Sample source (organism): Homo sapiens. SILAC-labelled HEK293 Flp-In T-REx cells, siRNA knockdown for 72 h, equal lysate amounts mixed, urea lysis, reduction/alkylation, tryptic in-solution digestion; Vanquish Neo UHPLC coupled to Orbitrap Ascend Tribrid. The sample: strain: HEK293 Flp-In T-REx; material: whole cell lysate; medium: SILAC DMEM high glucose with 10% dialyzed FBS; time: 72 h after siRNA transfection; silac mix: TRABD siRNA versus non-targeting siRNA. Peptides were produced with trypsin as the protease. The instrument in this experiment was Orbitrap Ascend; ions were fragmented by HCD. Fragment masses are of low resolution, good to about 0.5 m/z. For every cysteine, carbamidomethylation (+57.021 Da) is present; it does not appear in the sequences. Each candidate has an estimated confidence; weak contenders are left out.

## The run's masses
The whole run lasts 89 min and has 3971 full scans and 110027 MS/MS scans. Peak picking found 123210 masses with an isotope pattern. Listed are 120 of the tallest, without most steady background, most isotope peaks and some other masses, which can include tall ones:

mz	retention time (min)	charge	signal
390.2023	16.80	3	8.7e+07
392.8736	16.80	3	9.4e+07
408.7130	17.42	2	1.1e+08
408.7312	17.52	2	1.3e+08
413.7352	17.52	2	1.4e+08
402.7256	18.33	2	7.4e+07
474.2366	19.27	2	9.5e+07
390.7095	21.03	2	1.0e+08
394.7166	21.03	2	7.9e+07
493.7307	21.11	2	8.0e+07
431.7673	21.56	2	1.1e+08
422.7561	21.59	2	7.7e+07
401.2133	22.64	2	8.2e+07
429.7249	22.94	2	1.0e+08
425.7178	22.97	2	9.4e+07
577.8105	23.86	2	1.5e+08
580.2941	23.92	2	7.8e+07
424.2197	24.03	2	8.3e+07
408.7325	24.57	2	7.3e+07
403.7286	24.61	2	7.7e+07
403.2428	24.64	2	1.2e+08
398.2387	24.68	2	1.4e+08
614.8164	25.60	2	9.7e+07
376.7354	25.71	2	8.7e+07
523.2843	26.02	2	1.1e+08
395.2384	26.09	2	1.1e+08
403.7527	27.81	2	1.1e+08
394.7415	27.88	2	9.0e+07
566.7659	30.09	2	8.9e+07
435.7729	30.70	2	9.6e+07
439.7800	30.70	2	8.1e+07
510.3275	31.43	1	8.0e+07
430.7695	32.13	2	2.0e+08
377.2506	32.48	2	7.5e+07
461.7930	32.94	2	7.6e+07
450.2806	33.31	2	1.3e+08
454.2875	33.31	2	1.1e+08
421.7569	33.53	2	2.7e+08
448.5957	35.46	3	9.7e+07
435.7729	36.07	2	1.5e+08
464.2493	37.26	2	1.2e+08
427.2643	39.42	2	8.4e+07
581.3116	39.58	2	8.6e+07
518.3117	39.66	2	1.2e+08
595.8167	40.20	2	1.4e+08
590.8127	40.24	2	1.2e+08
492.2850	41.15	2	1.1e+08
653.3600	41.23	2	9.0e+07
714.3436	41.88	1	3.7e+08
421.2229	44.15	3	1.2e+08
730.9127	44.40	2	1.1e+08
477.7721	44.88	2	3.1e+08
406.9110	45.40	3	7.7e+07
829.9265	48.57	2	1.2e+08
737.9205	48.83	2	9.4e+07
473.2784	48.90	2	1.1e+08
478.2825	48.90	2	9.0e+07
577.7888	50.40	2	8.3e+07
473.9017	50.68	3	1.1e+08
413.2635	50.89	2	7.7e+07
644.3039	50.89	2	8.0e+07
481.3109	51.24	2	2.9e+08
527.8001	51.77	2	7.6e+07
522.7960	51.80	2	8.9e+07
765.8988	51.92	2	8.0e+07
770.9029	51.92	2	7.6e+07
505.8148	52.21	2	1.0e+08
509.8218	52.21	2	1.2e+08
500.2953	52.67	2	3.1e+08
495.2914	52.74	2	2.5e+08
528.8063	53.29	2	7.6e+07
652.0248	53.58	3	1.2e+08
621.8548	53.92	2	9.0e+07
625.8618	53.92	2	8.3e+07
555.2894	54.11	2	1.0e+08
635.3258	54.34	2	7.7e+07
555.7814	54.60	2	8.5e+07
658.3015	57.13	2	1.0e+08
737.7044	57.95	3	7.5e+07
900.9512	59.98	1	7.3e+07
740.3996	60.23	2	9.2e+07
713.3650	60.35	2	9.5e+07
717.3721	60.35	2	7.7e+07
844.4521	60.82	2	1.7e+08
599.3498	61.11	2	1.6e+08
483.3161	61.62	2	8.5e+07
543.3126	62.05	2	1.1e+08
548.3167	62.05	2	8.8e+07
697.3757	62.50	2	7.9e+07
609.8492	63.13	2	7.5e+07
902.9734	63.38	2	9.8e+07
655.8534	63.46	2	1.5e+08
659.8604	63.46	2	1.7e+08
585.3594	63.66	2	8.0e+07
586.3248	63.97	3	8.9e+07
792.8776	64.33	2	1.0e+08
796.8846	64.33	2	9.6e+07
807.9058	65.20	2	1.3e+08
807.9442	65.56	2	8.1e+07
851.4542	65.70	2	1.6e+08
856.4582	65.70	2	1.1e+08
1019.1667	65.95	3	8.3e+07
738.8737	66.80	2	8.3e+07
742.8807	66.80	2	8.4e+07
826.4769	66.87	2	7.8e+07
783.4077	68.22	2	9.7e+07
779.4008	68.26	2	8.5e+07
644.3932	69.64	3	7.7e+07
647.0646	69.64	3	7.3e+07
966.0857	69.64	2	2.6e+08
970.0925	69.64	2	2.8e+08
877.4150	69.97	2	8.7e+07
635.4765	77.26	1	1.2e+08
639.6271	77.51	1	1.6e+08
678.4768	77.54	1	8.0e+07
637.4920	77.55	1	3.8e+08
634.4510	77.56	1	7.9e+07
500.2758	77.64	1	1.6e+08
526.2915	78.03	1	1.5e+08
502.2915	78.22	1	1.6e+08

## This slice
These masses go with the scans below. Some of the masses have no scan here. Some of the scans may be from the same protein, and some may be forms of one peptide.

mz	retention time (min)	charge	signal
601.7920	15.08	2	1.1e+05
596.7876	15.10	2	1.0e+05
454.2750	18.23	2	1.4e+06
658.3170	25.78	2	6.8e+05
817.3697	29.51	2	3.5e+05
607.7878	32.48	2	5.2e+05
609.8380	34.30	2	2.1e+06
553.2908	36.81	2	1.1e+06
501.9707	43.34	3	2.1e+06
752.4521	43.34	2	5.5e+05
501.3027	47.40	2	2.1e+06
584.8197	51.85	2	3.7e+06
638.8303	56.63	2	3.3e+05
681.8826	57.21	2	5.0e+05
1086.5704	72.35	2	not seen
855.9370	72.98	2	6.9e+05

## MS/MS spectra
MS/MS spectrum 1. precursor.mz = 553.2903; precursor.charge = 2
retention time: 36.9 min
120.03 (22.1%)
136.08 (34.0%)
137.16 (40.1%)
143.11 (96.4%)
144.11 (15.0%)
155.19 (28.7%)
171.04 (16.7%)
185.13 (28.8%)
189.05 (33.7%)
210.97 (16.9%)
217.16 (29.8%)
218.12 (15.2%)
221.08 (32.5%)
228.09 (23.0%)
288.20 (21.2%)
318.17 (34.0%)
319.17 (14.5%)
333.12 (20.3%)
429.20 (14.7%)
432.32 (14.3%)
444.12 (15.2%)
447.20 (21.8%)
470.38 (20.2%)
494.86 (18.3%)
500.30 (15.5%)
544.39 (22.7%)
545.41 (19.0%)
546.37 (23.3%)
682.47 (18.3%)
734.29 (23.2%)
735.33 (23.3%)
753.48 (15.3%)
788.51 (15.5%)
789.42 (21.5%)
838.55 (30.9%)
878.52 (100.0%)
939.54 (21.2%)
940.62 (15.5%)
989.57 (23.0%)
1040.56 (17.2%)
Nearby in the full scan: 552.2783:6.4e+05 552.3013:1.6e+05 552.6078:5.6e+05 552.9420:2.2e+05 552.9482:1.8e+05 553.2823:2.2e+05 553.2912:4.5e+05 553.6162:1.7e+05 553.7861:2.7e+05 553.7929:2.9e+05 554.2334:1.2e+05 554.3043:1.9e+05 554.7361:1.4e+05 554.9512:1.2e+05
Fragment annotation: y1 +K[+8.0142] at 155.19; y2 +Y at 318.17; y3 +E at 447.20; y4 +V at 546.37; y7 +GFQ at 878.52; b2 +VQ at 228.09; b4 +GF at 432.32; b7 +QVE at 788.51; y1-H2O at 137.16; y3-H2O at 429.20; y8-NH3 at 989.57; b2-NH3 at 210.97; precursor-H2O++ at 544.39; imm(F) at 120.03; imm(Y) at 136.08
Best match: VQGFQVEYK[+8.0142] (0.99)

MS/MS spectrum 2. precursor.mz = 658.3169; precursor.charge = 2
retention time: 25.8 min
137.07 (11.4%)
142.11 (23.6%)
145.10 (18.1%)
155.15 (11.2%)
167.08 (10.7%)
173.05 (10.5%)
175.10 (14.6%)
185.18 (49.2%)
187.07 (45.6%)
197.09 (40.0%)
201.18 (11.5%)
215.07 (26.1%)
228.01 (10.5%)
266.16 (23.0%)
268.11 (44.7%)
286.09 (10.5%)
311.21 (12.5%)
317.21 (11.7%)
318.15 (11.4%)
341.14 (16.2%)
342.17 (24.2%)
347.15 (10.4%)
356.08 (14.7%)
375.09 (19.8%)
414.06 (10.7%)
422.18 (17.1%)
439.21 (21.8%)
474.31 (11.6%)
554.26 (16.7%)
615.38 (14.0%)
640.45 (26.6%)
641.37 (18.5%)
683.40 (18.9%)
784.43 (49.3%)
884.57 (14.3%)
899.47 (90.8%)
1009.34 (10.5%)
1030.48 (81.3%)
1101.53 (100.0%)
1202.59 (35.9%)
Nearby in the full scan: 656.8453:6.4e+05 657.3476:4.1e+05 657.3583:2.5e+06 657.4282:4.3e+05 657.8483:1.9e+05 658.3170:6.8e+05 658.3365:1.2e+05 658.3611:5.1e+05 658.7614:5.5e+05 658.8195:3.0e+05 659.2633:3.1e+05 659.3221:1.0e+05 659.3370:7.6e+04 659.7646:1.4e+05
Fragment annotation: y1 +K[+8.0142] at 155.15; y3 +GV at 311.21; y4 +Q at 439.21; y5 +D at 554.26; y6 +E at 683.40; y6++ at 342.17; y7 +T at 784.43; y8 +D at 899.47; y9 +M at 1030.48; y10 +A at 1101.53; y11 +T at 1202.59; b2 +IT at 215.07; b3 +A at 286.09; y1-H2O at 137.07; y4-NH3 at 422.18; b2-H2O at 197.09; b3-H2O at 268.11; b6-H2O at 615.38; a2 at 187.07
Best match: ITAMDTEDQGVK[+8.0142] (0.99)

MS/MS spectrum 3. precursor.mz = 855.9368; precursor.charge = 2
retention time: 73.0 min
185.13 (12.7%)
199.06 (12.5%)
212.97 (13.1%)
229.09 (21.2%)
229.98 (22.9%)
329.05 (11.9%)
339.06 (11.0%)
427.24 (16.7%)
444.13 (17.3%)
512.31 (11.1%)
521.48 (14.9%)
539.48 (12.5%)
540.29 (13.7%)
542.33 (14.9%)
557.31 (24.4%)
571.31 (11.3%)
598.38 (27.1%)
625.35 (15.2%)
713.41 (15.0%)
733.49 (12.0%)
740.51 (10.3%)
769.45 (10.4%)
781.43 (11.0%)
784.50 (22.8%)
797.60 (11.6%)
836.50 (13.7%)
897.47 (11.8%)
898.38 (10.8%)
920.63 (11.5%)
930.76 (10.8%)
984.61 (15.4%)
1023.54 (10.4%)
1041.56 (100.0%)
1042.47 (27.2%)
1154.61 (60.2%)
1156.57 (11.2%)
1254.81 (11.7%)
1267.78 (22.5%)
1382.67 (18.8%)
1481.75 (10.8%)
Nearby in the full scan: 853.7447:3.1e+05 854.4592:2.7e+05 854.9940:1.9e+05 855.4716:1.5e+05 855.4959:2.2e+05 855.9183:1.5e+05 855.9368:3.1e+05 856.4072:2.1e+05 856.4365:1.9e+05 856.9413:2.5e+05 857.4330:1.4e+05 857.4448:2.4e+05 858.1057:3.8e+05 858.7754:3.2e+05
Fragment annotation: y4 at 598.38; y5 +D at 713.41; y6 +A at 784.50; y7 +L at 897.47; y8 +S at 984.61; y9 +G at 1041.56; y9++ at 521.48; y10 +L at 1154.61; y11 +L at 1267.78; y12 +D at 1382.67; y13 +V at 1481.75; b2 +DN at 229.98; b3 +V at 329.05; b4 +D at 444.13; b5 +L at 557.31; y9-H2O at 1023.54; b2-NH3 at 212.97; b4-NH3 at 427.24; b5-NH3 at 540.29; y9 isotope at 1042.47
Best match: DNVDLLGSLADLYFR (0.99)

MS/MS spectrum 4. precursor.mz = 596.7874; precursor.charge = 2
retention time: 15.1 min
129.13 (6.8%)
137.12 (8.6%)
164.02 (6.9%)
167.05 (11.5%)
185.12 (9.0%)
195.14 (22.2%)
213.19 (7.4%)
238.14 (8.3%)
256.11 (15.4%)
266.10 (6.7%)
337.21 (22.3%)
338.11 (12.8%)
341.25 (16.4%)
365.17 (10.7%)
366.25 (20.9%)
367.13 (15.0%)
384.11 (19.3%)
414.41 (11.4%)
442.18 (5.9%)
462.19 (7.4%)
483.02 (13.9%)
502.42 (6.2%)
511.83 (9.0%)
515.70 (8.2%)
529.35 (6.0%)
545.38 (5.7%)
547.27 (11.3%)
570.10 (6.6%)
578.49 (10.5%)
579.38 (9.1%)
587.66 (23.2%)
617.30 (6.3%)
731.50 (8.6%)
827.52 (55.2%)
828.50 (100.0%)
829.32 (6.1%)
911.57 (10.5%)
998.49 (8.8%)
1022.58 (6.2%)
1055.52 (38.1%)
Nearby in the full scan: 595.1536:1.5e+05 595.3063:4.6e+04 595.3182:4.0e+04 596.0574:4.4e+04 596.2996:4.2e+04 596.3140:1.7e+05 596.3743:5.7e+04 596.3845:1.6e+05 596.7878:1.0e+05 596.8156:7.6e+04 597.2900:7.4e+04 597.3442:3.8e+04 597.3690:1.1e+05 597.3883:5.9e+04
Fragment annotation: y4 at 462.19; y8 at 911.57; y9 +S at 998.49; y10 +G at 1055.52; b2 +HG at 195.14; b7 at 731.50; b7++ at 366.25; a2 at 167.05; precursor-H2O++ at 587.66
Best match: HGSGTQYVSTR (0.90)

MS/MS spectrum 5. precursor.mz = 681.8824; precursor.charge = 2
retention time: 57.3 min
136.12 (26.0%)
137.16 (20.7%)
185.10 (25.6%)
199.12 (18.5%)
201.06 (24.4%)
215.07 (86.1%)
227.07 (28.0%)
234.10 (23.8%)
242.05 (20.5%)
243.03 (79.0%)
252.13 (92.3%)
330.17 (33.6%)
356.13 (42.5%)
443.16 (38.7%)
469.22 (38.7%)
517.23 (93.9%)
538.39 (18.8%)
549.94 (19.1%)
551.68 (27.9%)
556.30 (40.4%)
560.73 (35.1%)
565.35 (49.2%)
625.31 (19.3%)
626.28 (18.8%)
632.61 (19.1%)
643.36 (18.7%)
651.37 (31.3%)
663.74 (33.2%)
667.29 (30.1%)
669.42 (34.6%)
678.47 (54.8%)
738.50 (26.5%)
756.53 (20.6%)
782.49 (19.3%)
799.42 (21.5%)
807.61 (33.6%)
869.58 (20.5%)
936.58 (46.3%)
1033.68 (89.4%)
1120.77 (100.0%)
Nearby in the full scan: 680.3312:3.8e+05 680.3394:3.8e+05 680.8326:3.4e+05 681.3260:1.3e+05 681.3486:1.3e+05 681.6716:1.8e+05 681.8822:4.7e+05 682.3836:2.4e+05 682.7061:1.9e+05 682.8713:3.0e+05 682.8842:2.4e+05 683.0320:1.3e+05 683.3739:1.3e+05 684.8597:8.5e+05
Fragment annotation: y2 +PK[+8.0142] at 252.13; y5 +SLL at 565.35; y6 +I at 678.47; y7 +E at 807.61; y8 +E at 936.58; y8++ at 469.22; y9 +P at 1033.68; y9++ at 517.23; y10 +S at 1120.77; y10++ at 560.73; y11++ +E at 625.31; b2 +IE at 243.03; b3 +S at 330.17; b5 +PE at 556.30; y2-H2O at 234.10; b5-H2O at 538.39; b6-H2O at 667.29; a2 at 215.07
Best match: IESPEEISLLPK[+8.0142] (0.99)

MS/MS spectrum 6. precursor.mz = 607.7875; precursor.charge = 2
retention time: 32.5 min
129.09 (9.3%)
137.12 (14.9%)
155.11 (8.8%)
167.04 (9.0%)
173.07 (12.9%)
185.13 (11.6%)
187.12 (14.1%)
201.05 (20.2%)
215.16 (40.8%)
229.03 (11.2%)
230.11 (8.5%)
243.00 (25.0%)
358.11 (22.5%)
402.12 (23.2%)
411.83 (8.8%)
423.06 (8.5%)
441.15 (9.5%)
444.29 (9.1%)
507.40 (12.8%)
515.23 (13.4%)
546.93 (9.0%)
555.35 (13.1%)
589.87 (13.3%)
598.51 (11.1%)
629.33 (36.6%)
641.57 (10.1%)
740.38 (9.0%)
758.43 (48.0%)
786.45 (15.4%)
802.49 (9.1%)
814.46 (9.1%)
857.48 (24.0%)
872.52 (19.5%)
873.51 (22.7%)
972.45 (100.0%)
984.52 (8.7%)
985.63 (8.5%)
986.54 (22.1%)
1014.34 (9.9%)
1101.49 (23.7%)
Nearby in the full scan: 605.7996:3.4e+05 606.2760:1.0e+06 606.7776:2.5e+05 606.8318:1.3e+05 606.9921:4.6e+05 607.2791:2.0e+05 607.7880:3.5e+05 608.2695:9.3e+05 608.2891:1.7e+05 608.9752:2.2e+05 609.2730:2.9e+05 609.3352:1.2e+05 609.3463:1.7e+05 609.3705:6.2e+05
Fragment annotation: y1 +R[+10.0083] at 185.13; y3 +GC at 402.12; y4 +L at 515.23; y5 +N at 629.33; y6 +E at 758.43; y7 +V at 857.48; y8 +D at 972.45; y9 +E at 1101.49; b2 +LE at 243.00; b3 +D at 358.11; y1-H2O at 167.04; y6-H2O at 740.38; a2 at 215.16
Best match: LEDVENLGCR[+10.0083] (0.99)

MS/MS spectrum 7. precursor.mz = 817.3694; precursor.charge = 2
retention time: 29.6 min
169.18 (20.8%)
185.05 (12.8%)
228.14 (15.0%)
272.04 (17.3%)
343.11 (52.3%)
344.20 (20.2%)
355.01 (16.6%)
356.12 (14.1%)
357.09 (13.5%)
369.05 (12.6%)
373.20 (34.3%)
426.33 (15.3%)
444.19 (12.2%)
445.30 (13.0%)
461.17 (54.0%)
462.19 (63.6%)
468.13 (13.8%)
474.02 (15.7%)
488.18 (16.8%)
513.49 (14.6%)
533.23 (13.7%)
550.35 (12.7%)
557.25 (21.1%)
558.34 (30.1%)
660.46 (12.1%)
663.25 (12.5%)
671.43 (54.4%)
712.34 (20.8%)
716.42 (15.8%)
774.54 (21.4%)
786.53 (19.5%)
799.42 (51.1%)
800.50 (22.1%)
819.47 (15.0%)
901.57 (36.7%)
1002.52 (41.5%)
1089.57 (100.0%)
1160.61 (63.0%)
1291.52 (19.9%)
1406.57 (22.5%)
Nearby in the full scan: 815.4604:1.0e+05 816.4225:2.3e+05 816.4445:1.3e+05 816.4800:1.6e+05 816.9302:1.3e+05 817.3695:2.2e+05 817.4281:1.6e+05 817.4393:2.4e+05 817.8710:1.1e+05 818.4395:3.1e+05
Fragment annotation: y1 +R[+10.0083] at 185.05; y2 +S at 272.04; y4 +LQ at 513.49; y6 +GT at 671.43; y7 +D at 786.53; y8 +D at 901.57; y9 +T at 1002.52; y10 +S at 1089.57; y11 +A at 1160.61; y12 +M at 1291.52; y13 +D at 1406.57; b2 +LN at 228.14; b3 +D at 343.11; b4 +M at 474.02; b7-NH3 at 716.42
Best match: LNDMASTDDGTLQSR[+10.0083] (0.99)

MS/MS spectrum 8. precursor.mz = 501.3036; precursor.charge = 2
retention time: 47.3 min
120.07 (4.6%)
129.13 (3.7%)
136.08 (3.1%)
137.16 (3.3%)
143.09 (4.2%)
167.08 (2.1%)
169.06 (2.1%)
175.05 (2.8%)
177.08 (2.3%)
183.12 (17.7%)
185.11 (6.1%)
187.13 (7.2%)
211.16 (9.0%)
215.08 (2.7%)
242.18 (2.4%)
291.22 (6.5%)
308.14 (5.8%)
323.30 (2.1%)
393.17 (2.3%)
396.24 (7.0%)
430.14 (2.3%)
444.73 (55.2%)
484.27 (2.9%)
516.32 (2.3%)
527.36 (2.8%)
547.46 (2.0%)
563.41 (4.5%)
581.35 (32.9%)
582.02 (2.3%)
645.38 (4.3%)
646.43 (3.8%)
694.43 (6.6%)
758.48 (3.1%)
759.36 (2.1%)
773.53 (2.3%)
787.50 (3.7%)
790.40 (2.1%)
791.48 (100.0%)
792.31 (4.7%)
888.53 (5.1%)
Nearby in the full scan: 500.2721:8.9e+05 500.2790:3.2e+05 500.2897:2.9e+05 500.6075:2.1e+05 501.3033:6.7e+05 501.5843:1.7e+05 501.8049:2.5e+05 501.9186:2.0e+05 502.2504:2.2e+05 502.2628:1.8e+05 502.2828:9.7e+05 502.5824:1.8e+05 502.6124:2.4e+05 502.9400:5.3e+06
Fragment annotation: y1 +R[+10.0083] at 185.11; y4 +AVE at 484.27; y5 +P at 581.35; y6 +L at 694.43; y7 +P at 791.48; y8 +P at 888.53; y8++ at 444.73; b2 +LP at 211.16; b3 +P at 308.14; y1-H2O at 167.08; y5-H2O at 563.41; y7-H2O at 773.53; a2 at 183.12; y7 isotope at 792.31
Best match: LPPLPAVER[+10.0083] (0.99)

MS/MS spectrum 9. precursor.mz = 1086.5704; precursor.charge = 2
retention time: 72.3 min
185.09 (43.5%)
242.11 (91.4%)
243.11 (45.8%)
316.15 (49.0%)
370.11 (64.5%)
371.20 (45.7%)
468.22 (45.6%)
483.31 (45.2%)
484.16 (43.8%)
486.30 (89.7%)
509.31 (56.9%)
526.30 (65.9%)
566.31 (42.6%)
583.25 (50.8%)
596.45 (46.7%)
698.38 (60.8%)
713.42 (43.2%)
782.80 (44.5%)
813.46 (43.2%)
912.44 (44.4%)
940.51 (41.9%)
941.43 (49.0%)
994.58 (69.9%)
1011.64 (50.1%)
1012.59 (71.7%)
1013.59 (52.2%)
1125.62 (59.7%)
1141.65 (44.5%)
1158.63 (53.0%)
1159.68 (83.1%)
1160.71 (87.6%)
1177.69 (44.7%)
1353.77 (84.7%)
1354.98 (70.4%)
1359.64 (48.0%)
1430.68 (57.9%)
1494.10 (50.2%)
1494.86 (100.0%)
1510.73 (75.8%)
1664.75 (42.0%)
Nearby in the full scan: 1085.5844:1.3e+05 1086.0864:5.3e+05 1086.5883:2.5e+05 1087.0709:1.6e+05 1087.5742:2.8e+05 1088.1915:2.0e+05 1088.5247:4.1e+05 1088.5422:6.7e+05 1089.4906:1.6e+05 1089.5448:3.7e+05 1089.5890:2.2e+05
Fragment annotation: y4 at 486.30; y6 +LV at 698.38; y7 +D at 813.46; y8 +V at 912.44; y10 +TF at 1160.71; y15 at 1664.75; b9 at 941.43; b10 +A at 1012.59; b13 +TFV at 1359.64; y4-H2O at 468.22; y1 or b2 at 185.09; y18++ or b10-H2O at 994.58; b10 isotope at 1013.59
Best match: LAPILCDGTATFVDLVPGFR[+10.0083] (0.90)

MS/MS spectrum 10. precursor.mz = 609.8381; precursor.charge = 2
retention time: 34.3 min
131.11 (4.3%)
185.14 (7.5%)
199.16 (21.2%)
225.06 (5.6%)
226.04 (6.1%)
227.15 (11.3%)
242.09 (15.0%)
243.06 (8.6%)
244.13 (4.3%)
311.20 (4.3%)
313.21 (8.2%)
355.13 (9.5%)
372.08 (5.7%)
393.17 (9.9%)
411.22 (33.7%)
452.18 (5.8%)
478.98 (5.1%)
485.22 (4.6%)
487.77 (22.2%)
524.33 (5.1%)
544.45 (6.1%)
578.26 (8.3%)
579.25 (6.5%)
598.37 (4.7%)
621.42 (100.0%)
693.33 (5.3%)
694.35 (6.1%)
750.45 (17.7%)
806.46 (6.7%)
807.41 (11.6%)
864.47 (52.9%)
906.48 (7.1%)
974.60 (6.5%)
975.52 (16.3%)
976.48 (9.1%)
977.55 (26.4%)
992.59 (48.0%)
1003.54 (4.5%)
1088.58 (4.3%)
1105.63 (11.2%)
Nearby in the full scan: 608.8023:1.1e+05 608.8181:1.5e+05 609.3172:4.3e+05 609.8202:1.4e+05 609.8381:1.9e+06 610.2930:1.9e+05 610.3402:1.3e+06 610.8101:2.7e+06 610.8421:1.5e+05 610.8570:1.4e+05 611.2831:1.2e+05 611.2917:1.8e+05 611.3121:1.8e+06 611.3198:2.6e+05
Fragment annotation: y1 +R[+10.0083] at 185.14; y3 +PE at 411.22; y4 +L at 524.33; y5 +P at 621.42; y5++ at 311.20; y6 +E at 750.45; y7 +N at 864.47; y8 +Q at 992.59; y9 +L at 1105.63; b2 +IL at 227.15; b3 +Q at 355.13; b5 +NE at 598.37; y3-H2O at 393.17; y8-H2O at 974.60; y8-NH3 at 975.52; y8-H2O++ at 487.77; y9-NH3 at 1088.58; y9-H2O++ at 544.45; b4-NH3 at 452.18; a2 at 199.16; y8-NH3 isotope at 976.48
Best match: ILQNEPLPER[+10.0083] (0.99)

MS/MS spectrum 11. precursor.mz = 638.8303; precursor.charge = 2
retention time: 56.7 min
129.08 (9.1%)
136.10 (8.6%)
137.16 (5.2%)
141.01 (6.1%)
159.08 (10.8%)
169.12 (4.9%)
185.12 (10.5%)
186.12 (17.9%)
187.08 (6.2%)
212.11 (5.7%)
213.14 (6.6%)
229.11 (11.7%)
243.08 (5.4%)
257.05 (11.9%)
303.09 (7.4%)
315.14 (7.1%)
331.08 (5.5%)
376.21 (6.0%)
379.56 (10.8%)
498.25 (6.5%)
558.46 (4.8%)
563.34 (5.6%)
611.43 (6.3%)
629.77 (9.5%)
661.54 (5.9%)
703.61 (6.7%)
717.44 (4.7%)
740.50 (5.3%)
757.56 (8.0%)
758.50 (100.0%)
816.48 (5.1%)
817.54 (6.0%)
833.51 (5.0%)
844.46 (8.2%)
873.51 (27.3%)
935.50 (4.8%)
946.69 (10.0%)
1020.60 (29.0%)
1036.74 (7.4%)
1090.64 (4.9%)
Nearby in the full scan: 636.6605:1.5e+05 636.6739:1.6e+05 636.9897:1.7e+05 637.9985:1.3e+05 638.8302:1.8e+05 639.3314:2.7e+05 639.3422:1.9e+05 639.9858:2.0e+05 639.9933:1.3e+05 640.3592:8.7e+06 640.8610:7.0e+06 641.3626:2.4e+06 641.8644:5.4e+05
Fragment annotation: y1 +R[+10.0083] at 185.12; y4 +TLV at 498.25; y5 +Y at 661.54; y6 +P at 758.50; y6++ at 379.56; y7 +D at 873.51; y8 +F at 1020.60; b2 +AG at 129.08; b3 +G at 186.12; b4 +A at 257.05; y6-H2O at 740.50; b3-NH3 at 169.12; a4 at 229.11; a5 at 376.21; precursor-H2O++ at 629.77; imm(Y) at 136.10
Best match: AGGAFDPYTLVR[+10.0083] (0.99)

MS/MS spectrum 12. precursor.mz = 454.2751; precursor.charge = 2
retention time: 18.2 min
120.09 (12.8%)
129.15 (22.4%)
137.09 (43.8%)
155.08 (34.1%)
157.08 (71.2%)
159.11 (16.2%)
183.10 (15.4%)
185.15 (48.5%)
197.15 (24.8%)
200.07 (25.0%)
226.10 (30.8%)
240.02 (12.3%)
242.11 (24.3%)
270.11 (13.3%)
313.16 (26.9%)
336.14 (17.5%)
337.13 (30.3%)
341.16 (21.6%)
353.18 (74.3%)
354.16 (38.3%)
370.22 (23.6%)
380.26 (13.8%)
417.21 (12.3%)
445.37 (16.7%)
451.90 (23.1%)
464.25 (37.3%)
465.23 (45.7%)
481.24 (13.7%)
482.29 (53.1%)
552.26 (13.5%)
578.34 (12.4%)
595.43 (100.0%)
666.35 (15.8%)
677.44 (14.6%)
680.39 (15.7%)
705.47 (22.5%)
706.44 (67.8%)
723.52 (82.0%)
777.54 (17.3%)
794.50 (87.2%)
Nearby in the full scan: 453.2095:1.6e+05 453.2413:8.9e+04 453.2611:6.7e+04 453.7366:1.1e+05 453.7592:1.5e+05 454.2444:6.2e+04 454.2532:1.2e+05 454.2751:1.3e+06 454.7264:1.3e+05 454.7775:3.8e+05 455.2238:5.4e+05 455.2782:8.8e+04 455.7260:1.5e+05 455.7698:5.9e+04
Fragment annotation: y1 +K[+8.0142] at 155.08; y2 +A at 226.10; y4 +QQ at 482.29; y4++ at 242.11; y5 +I at 595.43; y6 +Q at 723.52; y7 +A at 794.50; b2 +LA at 185.15; b3 +Q at 313.16; y1-H2O at 137.09; y3-H2O at 336.14; y5-NH3 at 578.34; y6-H2O at 705.47; a2 at 157.08; precursor-H2O++ at 445.37
Best match: LAQIQQAK[+8.0142] (0.99)

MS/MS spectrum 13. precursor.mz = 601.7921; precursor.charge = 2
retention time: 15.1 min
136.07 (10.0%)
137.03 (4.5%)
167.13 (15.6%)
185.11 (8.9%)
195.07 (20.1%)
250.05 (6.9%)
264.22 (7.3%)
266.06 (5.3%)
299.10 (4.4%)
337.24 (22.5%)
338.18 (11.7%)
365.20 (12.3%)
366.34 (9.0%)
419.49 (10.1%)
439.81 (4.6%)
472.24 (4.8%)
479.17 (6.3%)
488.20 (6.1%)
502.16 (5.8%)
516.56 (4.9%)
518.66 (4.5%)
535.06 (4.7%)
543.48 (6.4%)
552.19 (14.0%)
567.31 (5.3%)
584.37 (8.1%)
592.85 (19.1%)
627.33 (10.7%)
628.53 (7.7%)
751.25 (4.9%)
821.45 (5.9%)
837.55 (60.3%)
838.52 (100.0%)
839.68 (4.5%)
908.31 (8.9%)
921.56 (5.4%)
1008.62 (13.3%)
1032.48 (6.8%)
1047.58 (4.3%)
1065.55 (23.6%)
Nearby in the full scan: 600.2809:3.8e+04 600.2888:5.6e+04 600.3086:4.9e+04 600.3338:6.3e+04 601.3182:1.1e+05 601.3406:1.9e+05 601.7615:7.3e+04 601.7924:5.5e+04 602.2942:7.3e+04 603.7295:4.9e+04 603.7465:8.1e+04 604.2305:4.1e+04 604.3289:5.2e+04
Compared with scan 4, this peptide measures about 10.01 Da heavier. Recurring here: scan 4's b2. Moved by the same mass: that scan's y4 to 472.24, y8 to 921.56, y9 to 1008.62, y10 to 1065.55.
Fragment annotation: y1 +R[+10.0083] at 185.11; y4 +VST at 472.24; y8 at 921.56; y9 +S at 1008.62; y10 +G at 1065.55; b2 +HG at 195.07; y10-H2O at 1047.58; b3-H2O at 264.22; a2 or y1-H2O at 167.13; precursor-H2O++ at 592.85; imm(Y) at 136.07
Best match: HGSGTQYVSTR[+10.0083] (0.99)

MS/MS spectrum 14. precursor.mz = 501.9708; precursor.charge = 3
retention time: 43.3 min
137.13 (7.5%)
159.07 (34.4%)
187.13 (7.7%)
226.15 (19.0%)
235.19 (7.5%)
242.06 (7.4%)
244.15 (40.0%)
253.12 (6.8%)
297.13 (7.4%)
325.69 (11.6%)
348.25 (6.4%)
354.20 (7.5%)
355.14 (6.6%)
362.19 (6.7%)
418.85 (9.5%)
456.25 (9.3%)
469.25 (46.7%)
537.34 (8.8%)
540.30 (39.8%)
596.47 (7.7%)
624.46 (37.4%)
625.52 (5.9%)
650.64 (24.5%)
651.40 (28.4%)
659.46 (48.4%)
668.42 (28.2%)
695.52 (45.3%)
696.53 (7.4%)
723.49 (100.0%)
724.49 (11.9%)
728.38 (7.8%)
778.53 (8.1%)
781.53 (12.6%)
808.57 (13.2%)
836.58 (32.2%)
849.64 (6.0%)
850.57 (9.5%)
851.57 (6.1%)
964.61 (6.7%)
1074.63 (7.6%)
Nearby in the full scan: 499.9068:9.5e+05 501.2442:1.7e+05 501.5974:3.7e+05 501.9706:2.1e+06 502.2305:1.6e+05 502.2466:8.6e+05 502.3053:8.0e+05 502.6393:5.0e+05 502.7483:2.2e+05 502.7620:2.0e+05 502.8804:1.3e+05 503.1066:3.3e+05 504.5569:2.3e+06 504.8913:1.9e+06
Fragment annotation: y2 +PK at 244.15; y4 +PQ at 469.25; y4++ at 235.19; y5 +A at 540.30; y6 +Q at 668.42; y7 +L at 781.53; y12++ at 659.46; b2 +SV at 187.13; b4 +LR at 456.25; b6 +PA at 624.46; b7 +V at 723.49; b7++ at 362.19; b8 +L at 836.58; b8++ at 418.85; b9 +Q at 964.61; y2-H2O at 226.15; y3-H2O at 354.20; y6-NH3 at 651.40; a2 at 159.07; a6 at 596.47; a8 at 808.57; b6 isotope at 625.52; b7 isotope at 724.49
Best match: SVLRPAVLQAPQPK (0.99)

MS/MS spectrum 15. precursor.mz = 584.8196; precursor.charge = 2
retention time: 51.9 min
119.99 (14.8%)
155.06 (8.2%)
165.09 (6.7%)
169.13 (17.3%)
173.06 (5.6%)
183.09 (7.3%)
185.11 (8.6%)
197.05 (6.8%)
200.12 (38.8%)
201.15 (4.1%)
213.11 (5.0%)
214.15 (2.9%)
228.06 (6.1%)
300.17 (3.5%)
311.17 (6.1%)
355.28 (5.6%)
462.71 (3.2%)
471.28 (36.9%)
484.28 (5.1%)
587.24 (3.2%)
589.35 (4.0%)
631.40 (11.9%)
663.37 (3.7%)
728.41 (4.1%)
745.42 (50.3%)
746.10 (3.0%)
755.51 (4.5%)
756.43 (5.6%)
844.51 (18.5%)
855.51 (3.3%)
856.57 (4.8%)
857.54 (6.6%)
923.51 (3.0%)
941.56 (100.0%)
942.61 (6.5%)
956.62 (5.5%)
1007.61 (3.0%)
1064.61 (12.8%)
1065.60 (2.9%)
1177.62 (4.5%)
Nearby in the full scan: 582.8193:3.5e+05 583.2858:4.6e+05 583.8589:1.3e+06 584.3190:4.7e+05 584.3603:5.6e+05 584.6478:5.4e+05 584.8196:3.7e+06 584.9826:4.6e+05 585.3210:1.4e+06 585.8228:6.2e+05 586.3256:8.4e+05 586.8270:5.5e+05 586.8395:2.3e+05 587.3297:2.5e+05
Fragment annotation: y1 +R[+10.0083] at 185.11; y3 +VA at 355.28; y4 +E at 484.28; y5 +F at 631.40; y6 +N at 745.42; y7 +V at 844.51; y8 +P at 941.56; y8++ at 471.28; b2 +NL at 228.06; y6-NH3 at 728.41; y8-H2O at 923.51; a2 at 200.12; a9 at 956.62; imm(F) at 119.99; y8 isotope at 942.61
Best match: NLPVNFEVAR[+10.0083] (0.99)

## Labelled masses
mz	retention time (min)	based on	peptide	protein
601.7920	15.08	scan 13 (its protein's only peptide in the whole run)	HGSGTQYVSTR[+10.0083]	ARK2N (rests on one peptide)
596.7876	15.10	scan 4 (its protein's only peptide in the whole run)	HGSGTQYVSTR	ARK2N (rests on one peptide)
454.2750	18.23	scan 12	LAQIQQAK[+8.0142]	STAU1 (or a close relative)
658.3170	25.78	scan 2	ITAMDTEDQGVK[+8.0142]	RANBP3
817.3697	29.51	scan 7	LNDMASTDDGTLQSR[+10.0083]	RANBP3
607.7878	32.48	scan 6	LEDVENLGCR[+10.0083]	ANAPC7
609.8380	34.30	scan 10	ILQNEPLPER[+10.0083]	STAU1
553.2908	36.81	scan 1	VQGFQVEYK[+8.0142]	STAU1
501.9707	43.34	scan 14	SVLRPAVLQAPQPK	RANBP3
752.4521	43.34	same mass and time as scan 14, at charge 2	SVLRPAVLQAPQPK	RANBP3
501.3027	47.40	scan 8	LPPLPAVER[+10.0083]	STAU1
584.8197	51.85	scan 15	NLPVNFEVAR[+10.0083]	STAU1
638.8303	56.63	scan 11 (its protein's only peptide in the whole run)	AGGAFDPYTLVR[+10.0083]	SYNGR1 (rests on one peptide)
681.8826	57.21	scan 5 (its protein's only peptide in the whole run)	IESPEEISLLPK[+8.0142]	MTHFS (rests on one peptide)
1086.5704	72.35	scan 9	LAPILCDGTATFVDLVPGFR[+10.0083]	ZW10
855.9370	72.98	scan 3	DNVDLLGSLADLYFR	ANAPC7

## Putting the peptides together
- Scans 1, 8, 10, 12 and 15: 5 peptides of Double-stranded RNA-binding protein Staufen homolog 1 (STAU1, O95793). These scans cover residues 159-168, 197-206, 252-260, 291-298 and 499-507 of its 577 residues. 1 of the peptides could also come from a close relative.
- Scans 2, 7 and 14: 3 peptides of Ran-binding protein 3 (RANBP3, Q9H6Z4). These scans cover residues 170-183, 428-442 and 475-486 of its 567 residues.
- Scans 3 and 6: 2 peptides of Anaphase-promoting complex subunit 7 (ANAPC7, Q9UJX3). These scans cover residues 235-249 and 287-296 of its 565 residues.